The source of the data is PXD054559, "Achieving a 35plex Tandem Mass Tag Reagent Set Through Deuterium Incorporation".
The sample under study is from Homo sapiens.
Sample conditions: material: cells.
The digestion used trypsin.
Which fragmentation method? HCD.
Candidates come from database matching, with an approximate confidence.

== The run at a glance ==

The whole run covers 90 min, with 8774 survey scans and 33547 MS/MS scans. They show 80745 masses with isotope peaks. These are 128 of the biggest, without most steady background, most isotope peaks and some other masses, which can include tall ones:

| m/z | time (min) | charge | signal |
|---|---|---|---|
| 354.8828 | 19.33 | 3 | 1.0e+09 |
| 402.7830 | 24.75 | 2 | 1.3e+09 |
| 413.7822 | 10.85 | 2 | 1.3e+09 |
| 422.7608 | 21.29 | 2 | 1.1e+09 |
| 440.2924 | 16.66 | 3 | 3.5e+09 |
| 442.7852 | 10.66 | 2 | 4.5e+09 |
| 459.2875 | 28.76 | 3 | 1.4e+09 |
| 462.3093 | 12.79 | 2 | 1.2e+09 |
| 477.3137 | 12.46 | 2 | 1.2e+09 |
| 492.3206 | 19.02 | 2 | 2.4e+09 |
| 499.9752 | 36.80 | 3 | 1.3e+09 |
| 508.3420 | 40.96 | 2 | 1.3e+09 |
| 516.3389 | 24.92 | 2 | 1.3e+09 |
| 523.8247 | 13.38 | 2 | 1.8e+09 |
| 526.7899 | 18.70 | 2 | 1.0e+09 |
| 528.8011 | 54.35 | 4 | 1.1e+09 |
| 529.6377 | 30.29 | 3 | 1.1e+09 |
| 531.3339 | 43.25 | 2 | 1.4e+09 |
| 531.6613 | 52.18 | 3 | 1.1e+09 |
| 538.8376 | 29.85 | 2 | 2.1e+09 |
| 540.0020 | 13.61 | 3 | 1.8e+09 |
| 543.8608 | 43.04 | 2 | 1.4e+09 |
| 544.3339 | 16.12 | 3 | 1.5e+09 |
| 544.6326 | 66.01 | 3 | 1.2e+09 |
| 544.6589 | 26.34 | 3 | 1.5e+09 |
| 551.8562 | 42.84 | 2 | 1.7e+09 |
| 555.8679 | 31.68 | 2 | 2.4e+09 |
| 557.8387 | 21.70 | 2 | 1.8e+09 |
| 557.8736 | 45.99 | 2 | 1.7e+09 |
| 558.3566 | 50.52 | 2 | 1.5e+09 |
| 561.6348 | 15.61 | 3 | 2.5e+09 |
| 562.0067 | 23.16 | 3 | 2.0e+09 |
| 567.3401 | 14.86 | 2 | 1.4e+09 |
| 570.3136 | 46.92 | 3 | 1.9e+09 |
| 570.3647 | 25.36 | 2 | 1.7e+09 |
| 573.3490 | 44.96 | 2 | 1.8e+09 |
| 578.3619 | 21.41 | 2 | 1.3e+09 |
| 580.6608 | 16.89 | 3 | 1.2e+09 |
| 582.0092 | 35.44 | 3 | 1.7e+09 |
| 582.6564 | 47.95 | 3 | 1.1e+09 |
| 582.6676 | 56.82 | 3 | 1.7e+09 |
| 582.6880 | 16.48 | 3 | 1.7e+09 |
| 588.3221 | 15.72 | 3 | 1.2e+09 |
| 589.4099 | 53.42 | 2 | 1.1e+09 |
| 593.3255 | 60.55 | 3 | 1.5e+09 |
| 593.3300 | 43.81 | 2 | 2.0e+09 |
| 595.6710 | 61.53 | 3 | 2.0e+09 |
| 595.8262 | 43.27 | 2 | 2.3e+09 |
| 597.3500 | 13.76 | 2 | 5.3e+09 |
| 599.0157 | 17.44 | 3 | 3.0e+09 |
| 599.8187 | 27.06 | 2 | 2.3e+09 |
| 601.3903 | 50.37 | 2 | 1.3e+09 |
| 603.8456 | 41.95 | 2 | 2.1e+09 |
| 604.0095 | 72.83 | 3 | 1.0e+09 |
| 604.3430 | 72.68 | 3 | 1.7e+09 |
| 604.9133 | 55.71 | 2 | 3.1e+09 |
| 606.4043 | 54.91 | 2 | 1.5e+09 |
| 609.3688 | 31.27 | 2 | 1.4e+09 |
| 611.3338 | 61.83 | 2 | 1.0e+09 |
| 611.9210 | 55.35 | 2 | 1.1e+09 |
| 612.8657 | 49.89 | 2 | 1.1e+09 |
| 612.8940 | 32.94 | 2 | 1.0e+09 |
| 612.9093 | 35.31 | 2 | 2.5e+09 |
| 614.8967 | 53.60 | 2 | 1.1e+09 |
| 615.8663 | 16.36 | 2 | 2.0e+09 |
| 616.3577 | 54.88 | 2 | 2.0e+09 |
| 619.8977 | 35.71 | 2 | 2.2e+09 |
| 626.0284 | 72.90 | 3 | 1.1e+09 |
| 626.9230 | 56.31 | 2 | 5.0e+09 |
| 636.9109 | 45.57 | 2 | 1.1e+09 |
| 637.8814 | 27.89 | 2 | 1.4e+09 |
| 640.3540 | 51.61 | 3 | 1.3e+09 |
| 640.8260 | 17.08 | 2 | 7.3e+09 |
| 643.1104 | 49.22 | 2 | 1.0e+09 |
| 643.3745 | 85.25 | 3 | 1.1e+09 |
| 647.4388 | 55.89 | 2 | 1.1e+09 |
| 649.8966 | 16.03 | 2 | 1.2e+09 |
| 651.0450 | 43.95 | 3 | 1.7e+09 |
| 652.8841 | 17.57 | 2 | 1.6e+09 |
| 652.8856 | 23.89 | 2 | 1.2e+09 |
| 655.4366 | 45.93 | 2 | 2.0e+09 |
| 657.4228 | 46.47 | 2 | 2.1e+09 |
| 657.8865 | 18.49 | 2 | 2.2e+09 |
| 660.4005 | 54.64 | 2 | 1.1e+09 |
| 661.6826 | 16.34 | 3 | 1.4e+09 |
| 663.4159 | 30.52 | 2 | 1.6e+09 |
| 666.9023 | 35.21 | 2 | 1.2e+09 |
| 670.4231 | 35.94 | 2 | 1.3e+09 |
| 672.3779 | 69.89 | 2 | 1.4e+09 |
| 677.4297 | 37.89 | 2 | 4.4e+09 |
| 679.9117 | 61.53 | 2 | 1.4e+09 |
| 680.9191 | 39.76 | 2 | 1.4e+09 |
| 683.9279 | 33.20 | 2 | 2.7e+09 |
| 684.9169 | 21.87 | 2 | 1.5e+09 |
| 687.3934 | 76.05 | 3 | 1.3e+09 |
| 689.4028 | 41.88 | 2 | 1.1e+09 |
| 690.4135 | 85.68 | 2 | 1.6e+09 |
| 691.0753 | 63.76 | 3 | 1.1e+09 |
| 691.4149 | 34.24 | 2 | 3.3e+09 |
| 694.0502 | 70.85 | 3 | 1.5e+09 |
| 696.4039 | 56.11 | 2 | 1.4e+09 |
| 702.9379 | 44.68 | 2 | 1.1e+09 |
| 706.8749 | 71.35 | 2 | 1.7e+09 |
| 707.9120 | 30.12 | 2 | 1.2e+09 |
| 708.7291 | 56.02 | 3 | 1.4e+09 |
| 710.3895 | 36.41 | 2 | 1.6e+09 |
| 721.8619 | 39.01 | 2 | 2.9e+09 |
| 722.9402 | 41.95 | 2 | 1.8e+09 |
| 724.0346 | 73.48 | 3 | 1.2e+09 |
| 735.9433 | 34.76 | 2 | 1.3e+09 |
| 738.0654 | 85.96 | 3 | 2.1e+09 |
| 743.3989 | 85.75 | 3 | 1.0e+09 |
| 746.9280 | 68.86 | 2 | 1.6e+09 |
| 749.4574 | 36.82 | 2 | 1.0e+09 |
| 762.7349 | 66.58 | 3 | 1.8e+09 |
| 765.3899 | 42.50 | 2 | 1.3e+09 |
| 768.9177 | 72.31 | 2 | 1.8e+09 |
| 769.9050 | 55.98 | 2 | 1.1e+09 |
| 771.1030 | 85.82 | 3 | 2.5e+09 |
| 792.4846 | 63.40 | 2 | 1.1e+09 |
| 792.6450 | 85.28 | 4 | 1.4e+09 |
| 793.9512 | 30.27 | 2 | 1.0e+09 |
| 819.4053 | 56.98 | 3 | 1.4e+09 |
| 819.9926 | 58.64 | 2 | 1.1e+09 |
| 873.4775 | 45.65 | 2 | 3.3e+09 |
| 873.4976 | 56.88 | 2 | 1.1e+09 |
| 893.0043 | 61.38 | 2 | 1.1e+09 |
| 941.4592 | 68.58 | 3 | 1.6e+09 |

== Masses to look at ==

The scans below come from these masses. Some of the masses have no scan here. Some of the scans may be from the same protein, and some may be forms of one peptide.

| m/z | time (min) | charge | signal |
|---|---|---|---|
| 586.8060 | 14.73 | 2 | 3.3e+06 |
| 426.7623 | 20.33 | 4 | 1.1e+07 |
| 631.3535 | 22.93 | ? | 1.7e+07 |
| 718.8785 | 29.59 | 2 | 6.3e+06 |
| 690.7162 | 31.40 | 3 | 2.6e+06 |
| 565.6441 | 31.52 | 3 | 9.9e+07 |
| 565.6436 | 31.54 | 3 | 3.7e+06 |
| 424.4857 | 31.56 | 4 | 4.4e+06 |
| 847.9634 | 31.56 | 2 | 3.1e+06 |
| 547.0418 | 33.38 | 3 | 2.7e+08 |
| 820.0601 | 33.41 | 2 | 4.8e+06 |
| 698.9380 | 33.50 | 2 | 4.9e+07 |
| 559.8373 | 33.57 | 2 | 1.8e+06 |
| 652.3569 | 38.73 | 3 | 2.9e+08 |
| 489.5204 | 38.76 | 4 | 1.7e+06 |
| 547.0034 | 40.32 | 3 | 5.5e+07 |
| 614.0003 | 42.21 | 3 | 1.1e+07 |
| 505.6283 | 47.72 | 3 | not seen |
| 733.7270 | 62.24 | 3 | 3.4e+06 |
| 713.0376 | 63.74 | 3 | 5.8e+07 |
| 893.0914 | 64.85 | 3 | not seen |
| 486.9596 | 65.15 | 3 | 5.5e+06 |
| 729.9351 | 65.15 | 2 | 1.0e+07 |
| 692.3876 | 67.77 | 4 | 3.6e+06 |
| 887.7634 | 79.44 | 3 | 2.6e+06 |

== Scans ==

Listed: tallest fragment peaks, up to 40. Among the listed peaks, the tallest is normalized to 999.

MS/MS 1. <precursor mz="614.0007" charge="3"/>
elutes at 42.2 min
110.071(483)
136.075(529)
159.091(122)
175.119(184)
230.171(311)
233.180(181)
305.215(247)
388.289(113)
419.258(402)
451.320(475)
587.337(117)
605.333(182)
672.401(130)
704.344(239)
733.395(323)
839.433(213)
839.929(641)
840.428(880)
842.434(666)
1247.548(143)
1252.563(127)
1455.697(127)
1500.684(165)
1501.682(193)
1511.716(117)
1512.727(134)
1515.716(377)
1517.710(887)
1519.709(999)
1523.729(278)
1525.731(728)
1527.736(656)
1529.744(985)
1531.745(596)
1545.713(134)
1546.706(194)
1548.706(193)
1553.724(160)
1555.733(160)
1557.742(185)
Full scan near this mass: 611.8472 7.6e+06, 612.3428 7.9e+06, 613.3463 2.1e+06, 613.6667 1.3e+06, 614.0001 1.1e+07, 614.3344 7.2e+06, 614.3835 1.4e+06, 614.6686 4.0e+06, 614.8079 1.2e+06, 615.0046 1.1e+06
Potential peptides:
#1 [TMTpro]-NWQYQETIK[TMTpro] with a sodium ion in place of a proton (+21.982 Da); the site is not settled: low
Source protein: 26S proteasome non-ATPase regulatory subunit 6 (PSMD6, Q15008), if the peptide is right
Identified fragments: immonium Y at 136.075, immonium W at 159.091, cleaved tag at 305.215, b1 at 419.258, y1 at 451.320, b2-H2O at 587.337, b2 at 605.333, b3 at 733.395

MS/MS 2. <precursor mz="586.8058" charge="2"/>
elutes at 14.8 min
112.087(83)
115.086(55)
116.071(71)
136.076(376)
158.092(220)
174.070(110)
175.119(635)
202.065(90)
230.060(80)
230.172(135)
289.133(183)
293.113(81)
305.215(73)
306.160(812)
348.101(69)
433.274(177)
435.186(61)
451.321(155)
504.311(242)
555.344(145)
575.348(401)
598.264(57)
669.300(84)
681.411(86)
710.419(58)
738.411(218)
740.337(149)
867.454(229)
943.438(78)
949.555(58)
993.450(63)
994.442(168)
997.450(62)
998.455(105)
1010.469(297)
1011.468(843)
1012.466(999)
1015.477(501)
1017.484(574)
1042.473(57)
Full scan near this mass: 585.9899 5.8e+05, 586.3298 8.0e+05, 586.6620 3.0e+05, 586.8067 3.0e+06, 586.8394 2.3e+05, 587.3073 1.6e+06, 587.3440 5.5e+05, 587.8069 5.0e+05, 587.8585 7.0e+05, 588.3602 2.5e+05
Potential peptides:
#1 [TMTpro]-QAAYEMR: very high
Source protein: 5'-3' exoribonuclease 2 (XRN2, Q9H0D6)
Identified fragments: immonium R-NH3 at 112.087, immonium Y at 136.076, y1-NH3 at 158.092, y1 at 175.119, y2-NH3 at 289.133, internal-YE at 293.113, cleaved tag at 305.215, y2 at 306.160, b1 at 433.274, internal-AAYE at 435.186, b2 at 504.311, b3 at 575.348, y4 at 598.264, y5 at 669.300, a4 at 710.419, b4 at 738.411, y6 at 740.337, b5 at 867.454

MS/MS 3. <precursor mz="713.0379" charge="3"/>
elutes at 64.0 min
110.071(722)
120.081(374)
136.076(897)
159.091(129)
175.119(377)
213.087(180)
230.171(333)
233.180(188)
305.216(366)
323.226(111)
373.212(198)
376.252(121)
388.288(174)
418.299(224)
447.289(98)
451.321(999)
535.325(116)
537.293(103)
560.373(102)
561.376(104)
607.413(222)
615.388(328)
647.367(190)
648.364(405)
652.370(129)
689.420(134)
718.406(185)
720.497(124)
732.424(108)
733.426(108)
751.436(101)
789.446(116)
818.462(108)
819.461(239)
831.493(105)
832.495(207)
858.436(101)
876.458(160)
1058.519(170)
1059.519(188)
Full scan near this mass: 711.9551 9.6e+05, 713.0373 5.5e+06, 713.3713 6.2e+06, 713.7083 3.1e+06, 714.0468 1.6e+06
Potential peptides:
#1 [TMTpro]-AALEEVYPDLTPEETR: high
Source protein: 5'-3' exoribonuclease 2 (XRN2, Q9H0D6)
Identified fragments: immonium Y at 136.076, y1 at 175.119, cleaved tag at 305.216, b1 at 376.252, b2 at 447.289, b3 at 560.373, b4 at 689.420, b5 at 818.462

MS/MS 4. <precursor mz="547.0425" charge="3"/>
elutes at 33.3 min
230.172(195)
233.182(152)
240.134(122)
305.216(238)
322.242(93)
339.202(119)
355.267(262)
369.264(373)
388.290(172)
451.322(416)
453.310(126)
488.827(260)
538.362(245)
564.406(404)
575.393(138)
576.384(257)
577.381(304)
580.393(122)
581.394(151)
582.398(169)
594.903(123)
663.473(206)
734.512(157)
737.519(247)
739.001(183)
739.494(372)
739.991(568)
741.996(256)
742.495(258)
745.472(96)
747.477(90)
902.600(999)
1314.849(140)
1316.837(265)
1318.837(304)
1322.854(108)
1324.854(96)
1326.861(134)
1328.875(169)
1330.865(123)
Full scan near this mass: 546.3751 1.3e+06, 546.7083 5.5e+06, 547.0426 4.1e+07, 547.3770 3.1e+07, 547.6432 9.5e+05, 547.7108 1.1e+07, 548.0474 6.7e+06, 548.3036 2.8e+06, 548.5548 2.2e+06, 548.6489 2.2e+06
Potential peptides:
#1 [TMTpro]-K[TMTpro]PAAVLK[TMTpro]: very high
Source protein: 5'-3' exoribonuclease 2 (XRN2, Q9H0D6)
Identified fragments: internal-PAA at 240.134, cleaved tag at 305.216, internal-PAAV at 339.202, b1^2+ at 369.264, y1 at 451.322, b3^2+ at 453.310, b4^2+ at 488.827, b5^2+ at 538.362, y2 at 564.406, b6^2+ at 594.903, y3 at 663.473, y4 at 734.512, b1 at 737.519, y6 at 902.600

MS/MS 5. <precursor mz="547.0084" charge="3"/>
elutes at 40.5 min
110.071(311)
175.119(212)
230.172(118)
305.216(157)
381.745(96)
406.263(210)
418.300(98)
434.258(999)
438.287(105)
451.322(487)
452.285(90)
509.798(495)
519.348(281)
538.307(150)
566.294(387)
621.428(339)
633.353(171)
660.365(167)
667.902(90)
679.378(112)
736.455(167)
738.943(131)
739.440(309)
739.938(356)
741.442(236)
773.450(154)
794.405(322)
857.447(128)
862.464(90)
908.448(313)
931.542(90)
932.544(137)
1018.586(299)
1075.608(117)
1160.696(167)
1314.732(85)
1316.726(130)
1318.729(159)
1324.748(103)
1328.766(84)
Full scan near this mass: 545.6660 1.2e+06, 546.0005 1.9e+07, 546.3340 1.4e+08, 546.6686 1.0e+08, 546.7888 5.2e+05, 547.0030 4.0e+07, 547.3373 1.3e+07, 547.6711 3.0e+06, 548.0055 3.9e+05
Potential peptides:
#1 [TMTpro]-FQPLLDGLK[TMTpro]: very high
Source protein: Protein diaphanous homolog 1 (DIAPH1, O60610)
Identified fragments: cleaved tag at 305.216, y1 at 451.322, b1 at 452.285, y3 at 621.428, b3-NH3 at 660.365, y4 at 736.455, b4-NH3 at 773.450, b6 at 1018.586, b7 at 1075.608

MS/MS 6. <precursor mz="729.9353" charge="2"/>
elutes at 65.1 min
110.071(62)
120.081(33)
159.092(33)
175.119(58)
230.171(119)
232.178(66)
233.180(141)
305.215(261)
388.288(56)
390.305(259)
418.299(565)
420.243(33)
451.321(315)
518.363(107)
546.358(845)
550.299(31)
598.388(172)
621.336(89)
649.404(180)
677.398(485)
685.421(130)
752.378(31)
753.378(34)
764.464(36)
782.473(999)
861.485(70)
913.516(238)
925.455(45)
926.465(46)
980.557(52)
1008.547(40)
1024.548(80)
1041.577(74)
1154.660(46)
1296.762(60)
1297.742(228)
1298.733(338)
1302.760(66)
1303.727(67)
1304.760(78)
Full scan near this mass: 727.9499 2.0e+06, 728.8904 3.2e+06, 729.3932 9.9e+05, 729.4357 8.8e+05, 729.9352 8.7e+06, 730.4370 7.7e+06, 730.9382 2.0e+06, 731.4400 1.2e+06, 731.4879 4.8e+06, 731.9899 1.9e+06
Potential peptides:
#1 [TMTpro]-LQMPSFK[TMTpro]: very high
Source protein: Protein AHNAK2 (AHNAK2, Q8IVF2)
Identified fragments: immonium F at 120.081, cleaved tag at 305.215, a1 at 390.305, b1 at 418.299, y1 at 451.321, a2 at 518.363, b2 at 546.358, y2 at 598.388, a3 at 649.404, b3 at 677.398, y3 at 685.421, y4-H2O at 764.464, y4 at 782.473, b5 at 861.485, y5 at 913.516, a6 at 980.557, b6 at 1008.547, y6-NH3 at 1024.548, y6 at 1041.577

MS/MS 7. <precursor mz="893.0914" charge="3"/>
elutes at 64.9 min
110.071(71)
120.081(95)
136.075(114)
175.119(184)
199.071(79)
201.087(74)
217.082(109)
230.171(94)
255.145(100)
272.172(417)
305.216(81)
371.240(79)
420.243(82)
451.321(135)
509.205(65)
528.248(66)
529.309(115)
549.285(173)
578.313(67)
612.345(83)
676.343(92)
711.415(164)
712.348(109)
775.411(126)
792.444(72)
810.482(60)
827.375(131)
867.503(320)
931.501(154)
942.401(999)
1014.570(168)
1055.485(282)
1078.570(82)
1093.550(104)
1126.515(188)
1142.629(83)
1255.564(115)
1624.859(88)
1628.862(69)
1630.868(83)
Potential peptides:
#1 [TMTpro]-DEYDDLAESEQFGVVM[Oxidation]GTVPR: very high
Source protein: Protein diaphanous homolog 1 (DIAPH1, O60610)
Identified fragments: immonium F at 120.081, immonium Y at 136.075, y1 at 175.119, internal-ES-H2O at 199.071, internal-AE at 201.087, internal-ES at 217.082, y2-NH3 at 255.145, y2 at 272.172, cleaved tag at 305.216, y3 at 371.240, b1 at 420.243, y5 at 529.309, b2 at 549.285, y6-CH4SO at 612.345, y6 at 676.343, y7-CH4SO at 711.415, b3 at 712.348, y7 at 775.411, y8-CH4SO at 810.482, b4 at 827.375, y9-CH4SO at 867.503, y9 at 931.501, b5 at 942.401, y10-CH4SO at 1014.570, b6 at 1055.485, y10 at 1078.570, b7 at 1126.515, y11-CH4SO at 1142.629, b8 at 1255.564

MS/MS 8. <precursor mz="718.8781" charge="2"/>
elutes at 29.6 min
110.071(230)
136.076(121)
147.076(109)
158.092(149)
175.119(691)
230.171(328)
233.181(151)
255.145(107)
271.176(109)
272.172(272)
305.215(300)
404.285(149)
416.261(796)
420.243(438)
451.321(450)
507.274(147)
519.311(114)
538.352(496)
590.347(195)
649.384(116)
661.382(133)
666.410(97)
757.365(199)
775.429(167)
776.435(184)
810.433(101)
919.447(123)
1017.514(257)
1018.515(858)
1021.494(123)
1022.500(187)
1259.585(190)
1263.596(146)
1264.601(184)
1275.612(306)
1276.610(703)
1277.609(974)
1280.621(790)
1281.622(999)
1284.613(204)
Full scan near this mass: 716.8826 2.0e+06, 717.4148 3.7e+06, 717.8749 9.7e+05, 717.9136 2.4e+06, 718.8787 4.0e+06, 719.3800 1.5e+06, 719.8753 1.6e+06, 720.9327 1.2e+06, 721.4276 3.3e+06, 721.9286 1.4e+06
Potential peptides:
#1 [TMTpro]-DVAANMDQIR: very high
Source protein: SAM and SH3 domain-containing protein 1 (SASH1, O94885)
Identified fragments: y1-NH3 at 158.092, y1 at 175.119, y2-NH3 at 271.176, cleaved tag at 305.215, y3 at 416.261, b1 at 420.243, b2 at 519.311, b3 at 590.347, b4 at 661.382, b5 at 775.429, y9 at 1017.514, b7 at 1021.494

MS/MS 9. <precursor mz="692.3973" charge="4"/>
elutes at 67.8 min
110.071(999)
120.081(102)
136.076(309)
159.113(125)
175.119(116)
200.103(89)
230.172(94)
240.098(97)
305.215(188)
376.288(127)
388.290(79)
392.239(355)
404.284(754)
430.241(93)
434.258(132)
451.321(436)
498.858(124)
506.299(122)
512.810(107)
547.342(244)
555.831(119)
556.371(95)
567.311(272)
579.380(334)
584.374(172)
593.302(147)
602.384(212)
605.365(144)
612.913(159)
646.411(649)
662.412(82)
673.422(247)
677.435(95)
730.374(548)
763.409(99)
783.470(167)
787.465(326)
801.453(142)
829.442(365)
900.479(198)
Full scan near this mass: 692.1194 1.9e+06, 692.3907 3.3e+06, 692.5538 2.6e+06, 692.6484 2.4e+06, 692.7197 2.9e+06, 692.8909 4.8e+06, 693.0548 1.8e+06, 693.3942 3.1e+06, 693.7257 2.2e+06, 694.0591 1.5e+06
Potential peptides:
#1 [TMTpro]-FDYVAQQEQELDIK[TMTpro]K[TMTpro]: high
Source protein: SH2/SH3 adapter protein NCK1 (NCK1, P16333)
Identified fragments: immonium F at 120.081, immonium Y at 136.076, cleaved tag at 305.215, y1 at 451.321, y3^2+ at 498.858, y4^2+ at 556.371, b2 at 567.311, y5^2+ at 612.913, y6^2+ at 677.435, b3 at 730.374, a4 at 801.453, b4 at 829.442, b5 at 900.479

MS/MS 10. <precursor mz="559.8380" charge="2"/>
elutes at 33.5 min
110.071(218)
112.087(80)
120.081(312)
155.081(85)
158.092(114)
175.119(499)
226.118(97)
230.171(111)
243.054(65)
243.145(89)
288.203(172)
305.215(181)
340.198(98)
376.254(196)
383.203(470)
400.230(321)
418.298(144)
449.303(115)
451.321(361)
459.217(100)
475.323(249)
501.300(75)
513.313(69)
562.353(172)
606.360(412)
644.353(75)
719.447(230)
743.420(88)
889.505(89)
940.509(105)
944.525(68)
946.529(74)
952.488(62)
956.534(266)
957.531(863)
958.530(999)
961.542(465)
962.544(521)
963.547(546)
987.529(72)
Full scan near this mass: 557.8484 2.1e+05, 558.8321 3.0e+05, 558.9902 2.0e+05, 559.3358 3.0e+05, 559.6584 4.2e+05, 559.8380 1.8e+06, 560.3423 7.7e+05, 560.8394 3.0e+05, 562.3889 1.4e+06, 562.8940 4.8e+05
Potential peptides:
#1 [TMTpro]-AVMLPGAR: very high
Source protein: 5'-3' exoribonuclease 2 (XRN2, Q9H0D6)
Identified fragments: immonium R-NH3 at 112.087, y1-NH3 at 158.092, y1 at 175.119, internal-PGA at 226.118, cleaved tag at 305.215, b1 at 376.254, y4-NH3 at 383.203, y4 at 400.230, b2 at 475.323, y5 at 513.313, b3 at 606.360, y6 at 644.353, b4 at 719.447, y7 at 743.420

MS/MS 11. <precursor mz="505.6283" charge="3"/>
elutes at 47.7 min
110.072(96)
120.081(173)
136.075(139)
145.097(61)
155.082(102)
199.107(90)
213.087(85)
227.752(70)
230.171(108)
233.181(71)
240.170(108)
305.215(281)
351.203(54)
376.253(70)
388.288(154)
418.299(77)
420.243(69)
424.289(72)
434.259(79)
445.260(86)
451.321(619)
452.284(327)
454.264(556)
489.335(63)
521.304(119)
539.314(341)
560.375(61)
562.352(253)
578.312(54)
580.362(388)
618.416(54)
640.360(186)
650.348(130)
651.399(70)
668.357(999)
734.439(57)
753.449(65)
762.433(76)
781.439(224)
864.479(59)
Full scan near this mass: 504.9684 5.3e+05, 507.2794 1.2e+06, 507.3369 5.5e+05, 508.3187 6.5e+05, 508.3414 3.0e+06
Potential peptides: unidentified

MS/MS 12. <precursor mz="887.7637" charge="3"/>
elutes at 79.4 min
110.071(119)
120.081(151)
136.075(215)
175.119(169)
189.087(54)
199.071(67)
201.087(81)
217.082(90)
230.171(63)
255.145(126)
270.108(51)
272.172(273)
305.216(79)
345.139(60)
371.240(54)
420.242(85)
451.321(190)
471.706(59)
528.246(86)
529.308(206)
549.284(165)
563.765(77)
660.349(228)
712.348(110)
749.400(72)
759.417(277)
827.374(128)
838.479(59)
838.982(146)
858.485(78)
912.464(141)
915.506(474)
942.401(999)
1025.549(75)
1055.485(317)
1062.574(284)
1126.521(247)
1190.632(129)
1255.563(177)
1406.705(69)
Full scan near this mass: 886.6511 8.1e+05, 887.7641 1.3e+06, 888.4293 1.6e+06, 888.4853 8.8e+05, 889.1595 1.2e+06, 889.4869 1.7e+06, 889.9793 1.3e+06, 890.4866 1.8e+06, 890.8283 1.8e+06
Against scan 7, this peptide measures about 15.98 Da lighter. The peaks in common include scan 7's b5, b6, b7, b8, y1, y2, y3 and y5. Moved by the same mass: scan 7's y6 to 660.349, y7 to 759.417, y9 to 915.506, y10 to 1062.574.
Potential peptides:
#1 [TMTpro]-DEYDDLAESEQFGVVMGTVPR: very high
Source protein: Protein diaphanous homolog 1 (DIAPH1, O60610)
Identified fragments: immonium F at 120.081, immonium Y at 136.075, y1 at 175.119, internal-ES-CO at 189.087, internal-ES-H2O at 199.071, internal-AE at 201.087, internal-ES at 217.082, y2-NH3 at 255.145, y2 at 272.172, cleaved tag at 305.216, internal-SEQ at 345.139, y3 at 371.240, b1 at 420.242, y5 at 529.308, b2 at 549.284, y6 at 660.349, b3 at 712.348, y7 at 759.417, b4 at 827.374, y8 at 858.485, y9 at 915.506, b5 at 942.401, b6 at 1055.485, y10 at 1062.574, b7 at 1126.521, y11 at 1190.632, b8 at 1255.563, y13 at 1406.705

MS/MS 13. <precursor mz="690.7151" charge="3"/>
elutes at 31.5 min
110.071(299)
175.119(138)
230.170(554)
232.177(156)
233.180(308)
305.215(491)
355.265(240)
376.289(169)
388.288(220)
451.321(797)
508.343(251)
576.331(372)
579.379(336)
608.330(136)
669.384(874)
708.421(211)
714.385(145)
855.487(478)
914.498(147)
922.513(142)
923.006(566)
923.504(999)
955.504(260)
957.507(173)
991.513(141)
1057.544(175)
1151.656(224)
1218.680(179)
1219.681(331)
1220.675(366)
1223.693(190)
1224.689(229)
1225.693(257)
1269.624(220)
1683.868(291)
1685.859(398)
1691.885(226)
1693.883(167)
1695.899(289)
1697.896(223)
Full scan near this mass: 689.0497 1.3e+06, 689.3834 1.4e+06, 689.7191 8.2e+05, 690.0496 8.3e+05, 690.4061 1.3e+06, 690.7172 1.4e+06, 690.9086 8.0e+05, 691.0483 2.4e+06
Potential peptides:
#1 [TMTpro]-K[TMTpro]M[Oxidation]ESDFEQK[TMTpro]: very high
Source protein: Protein diaphanous homolog 1 (DIAPH1, O60610)
Identified fragments: cleaved tag at 305.215, y1 at 451.321, y2 at 579.379, b5^2+ at 608.330, precursor-CH4SO^3+ at 669.384, y3 at 708.421, y4 at 855.487, y6 at 1057.544, b5-CH4SO at 1151.656, y8-CH4SO at 1269.624

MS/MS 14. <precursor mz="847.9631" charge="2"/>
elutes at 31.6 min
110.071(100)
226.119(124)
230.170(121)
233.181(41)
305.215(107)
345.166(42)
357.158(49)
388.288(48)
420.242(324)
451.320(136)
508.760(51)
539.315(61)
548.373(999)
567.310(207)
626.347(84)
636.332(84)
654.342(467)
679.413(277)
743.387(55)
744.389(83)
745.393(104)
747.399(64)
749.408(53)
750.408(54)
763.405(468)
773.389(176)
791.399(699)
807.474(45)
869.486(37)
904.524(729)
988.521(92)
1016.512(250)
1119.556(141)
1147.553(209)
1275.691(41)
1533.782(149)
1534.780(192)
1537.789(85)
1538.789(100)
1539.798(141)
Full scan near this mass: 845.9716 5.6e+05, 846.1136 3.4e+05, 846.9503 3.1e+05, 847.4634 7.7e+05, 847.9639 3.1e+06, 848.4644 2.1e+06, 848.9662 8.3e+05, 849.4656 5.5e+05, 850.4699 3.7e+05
Potential peptides:
#1 [TMTpro]-DFSHPQMPK[TMTpro]: very high
Source protein: T-complex protein 1 subunit epsilon (CCT5, P48643)
Identified fragments: immonium H at 110.071, internal-PQ at 226.119, cleaved tag at 305.215, internal-PQM at 357.158, b1 at 420.242, y1 at 451.320, b6^2+ at 508.760, a2 at 539.315, y2 at 548.373, b2 at 567.310, a3 at 626.347, b3-H2O at 636.332, b3 at 654.342, y3 at 679.413, a4 at 763.405, b4-H2O at 773.389, b4 at 791.399, y4 at 807.474, y5 at 904.524, a6 at 988.521, b6 at 1016.512, a7 at 1119.556, b7 at 1147.553, y8 at 1275.691

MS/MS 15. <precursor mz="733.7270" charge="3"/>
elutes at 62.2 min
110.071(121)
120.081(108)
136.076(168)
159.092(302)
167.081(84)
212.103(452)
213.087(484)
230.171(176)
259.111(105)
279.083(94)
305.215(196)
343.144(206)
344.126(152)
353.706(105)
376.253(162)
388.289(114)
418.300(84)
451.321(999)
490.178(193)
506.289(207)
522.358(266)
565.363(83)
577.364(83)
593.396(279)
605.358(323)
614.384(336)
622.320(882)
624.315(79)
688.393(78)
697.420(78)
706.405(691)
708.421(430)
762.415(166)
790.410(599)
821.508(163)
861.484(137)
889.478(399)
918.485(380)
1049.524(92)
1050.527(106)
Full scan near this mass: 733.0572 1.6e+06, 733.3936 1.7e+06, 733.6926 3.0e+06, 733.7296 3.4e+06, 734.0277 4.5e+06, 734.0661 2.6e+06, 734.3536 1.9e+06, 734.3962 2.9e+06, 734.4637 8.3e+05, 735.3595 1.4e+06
Potential peptides:
#1 [TMTpro]-AMDPAVPNM[Oxidation]MIDAAK[TMTpro]: moderate
#2 [TMTpro]-AMDPAVPNMM[Oxidation]IDAAK[TMTpro]: very low
The doubt is over which residue is modified.
Source protein: Protein diaphanous homolog 1 (DIAPH1, O60610)
Identified fragments (best match): internal-PN at 212.103, internal-DP at 213.087, internal-M[Oxidation]M at 279.083, cleaved tag at 305.215, internal-MDP at 344.126, b1 at 376.253, y1 at 451.321, internal-PNM[Oxidation]M at 490.178, y2 at 522.358, y3 at 593.396, b3 at 622.320, y4 at 708.421, a5 at 762.415, b5 at 790.410, y5 at 821.508, a6 at 861.484, b6 at 889.478

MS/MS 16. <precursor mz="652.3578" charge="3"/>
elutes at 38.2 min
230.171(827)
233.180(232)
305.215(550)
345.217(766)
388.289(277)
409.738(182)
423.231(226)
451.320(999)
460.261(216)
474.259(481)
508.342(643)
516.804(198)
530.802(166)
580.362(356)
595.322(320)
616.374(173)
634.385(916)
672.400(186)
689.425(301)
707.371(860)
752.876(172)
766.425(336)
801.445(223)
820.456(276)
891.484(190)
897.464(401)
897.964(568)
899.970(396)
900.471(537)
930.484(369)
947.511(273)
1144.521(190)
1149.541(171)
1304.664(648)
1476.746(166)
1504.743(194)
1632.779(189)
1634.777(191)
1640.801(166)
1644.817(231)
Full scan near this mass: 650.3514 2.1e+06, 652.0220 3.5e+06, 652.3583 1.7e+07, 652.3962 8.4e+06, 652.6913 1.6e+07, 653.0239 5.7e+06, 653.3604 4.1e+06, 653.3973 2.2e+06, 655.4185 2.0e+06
Potential peptides:
#1 [TMTpro]-RLDEELEDAEK[TMTpro]: very high
Source protein: 26S proteasome non-ATPase regulatory subunit 6 (PSMD6, Q15008)
Identified fragments: cleaved tag at 305.215, b3^2+ at 345.217, b4^2+ at 409.738, y1 at 451.320, b5^2+ at 474.259, b6^2+ at 530.802, y2 at 580.362, b7^2+ at 595.322, b3-NH3 at 672.400, b3 at 689.425, b10^2+ at 752.876, y4 at 766.425, b4-NH3 at 801.445, b5-NH3 at 930.484, b5 at 947.511, b8 at 1304.664, y10-H2O at 1476.746, b10 at 1504.743

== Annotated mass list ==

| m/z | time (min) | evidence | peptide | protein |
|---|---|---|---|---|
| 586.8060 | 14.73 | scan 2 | [TMTpro]-QAAYEMR | XRN2 |
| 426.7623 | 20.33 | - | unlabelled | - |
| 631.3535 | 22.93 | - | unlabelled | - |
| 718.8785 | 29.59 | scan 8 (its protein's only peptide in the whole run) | [TMTpro]-DVAANMDQIR | SASH1 (rests on one peptide) |
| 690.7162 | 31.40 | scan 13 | [TMTpro]-K[TMTpro]M[Oxidation]ESDFEQK[TMTpro] | DIAPH1 |
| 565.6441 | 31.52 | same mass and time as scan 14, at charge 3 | [TMTpro]-DFSHPQMPK[TMTpro] | CCT5 |
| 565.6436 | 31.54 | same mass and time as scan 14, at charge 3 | [TMTpro]-DFSHPQMPK[TMTpro] | CCT5 |
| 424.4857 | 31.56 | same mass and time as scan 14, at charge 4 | [TMTpro]-DFSHPQMPK[TMTpro] | CCT5 |
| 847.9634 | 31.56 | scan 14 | [TMTpro]-DFSHPQMPK[TMTpro] | CCT5 |
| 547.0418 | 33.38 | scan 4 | [TMTpro]-K[TMTpro]PAAVLK[TMTpro] | XRN2 |
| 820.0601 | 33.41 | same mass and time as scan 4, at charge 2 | [TMTpro]-K[TMTpro]PAAVLK[TMTpro] | XRN2 |
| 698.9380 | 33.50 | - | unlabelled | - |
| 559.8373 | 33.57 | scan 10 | [TMTpro]-AVMLPGAR | XRN2 |
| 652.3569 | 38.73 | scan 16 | [TMTpro]-RLDEELEDAEK[TMTpro] | PSMD6 |
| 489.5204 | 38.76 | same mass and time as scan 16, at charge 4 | [TMTpro]-RLDEELEDAEK[TMTpro] | PSMD6 |
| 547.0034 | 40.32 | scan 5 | [TMTpro]-FQPLLDGLK[TMTpro] | DIAPH1 |
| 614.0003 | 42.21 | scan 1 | [TMTpro]-NWQYQETIK[TMTpro] plus a sodium ion in place of a proton (+21.982 Da), site not determined (only a guess) | PSMD6, if the peptide is right |
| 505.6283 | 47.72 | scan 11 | unlabelled | - |
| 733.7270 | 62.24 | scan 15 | [TMTpro]-AMDPAVPNM[Oxidation]MIDAAK[TMTpro] (site uncertain) | DIAPH1 |
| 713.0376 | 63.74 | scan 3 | [TMTpro]-AALEEVYPDLTPEETR | XRN2 |
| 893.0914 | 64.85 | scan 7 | [TMTpro]-DEYDDLAESEQFGVVM[Oxidation]GTVPR | DIAPH1 |
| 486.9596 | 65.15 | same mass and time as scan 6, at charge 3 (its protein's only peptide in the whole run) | [TMTpro]-LQMPSFK[TMTpro] | AHNAK2 (rests on one peptide) |
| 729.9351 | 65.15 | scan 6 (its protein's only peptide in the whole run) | [TMTpro]-LQMPSFK[TMTpro] | AHNAK2 (rests on one peptide) |
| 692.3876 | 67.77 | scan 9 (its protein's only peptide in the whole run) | [TMTpro]-FDYVAQQEQELDIK[TMTpro]K[TMTpro] | NCK1 (rests on one peptide) |
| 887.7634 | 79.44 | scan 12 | [TMTpro]-DEYDDLAESEQFGVVMGTVPR | DIAPH1 |

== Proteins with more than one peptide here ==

- Scans 2, 3, 4 and 10: 4 peptides of 5'-3' exoribonuclease 2 (XRN2, Q9H0D6). These scans cover residues 459-465, 660-675 and 768-782 of its 950 residues.
- Scans 5, 7, 12, 13 and 15: 4 peptides of Protein diaphanous homolog 1 (DIAPH1, O60610). These scans cover residues 247-261, 295-303, 504-512 and 912-932 of its 1272 residues.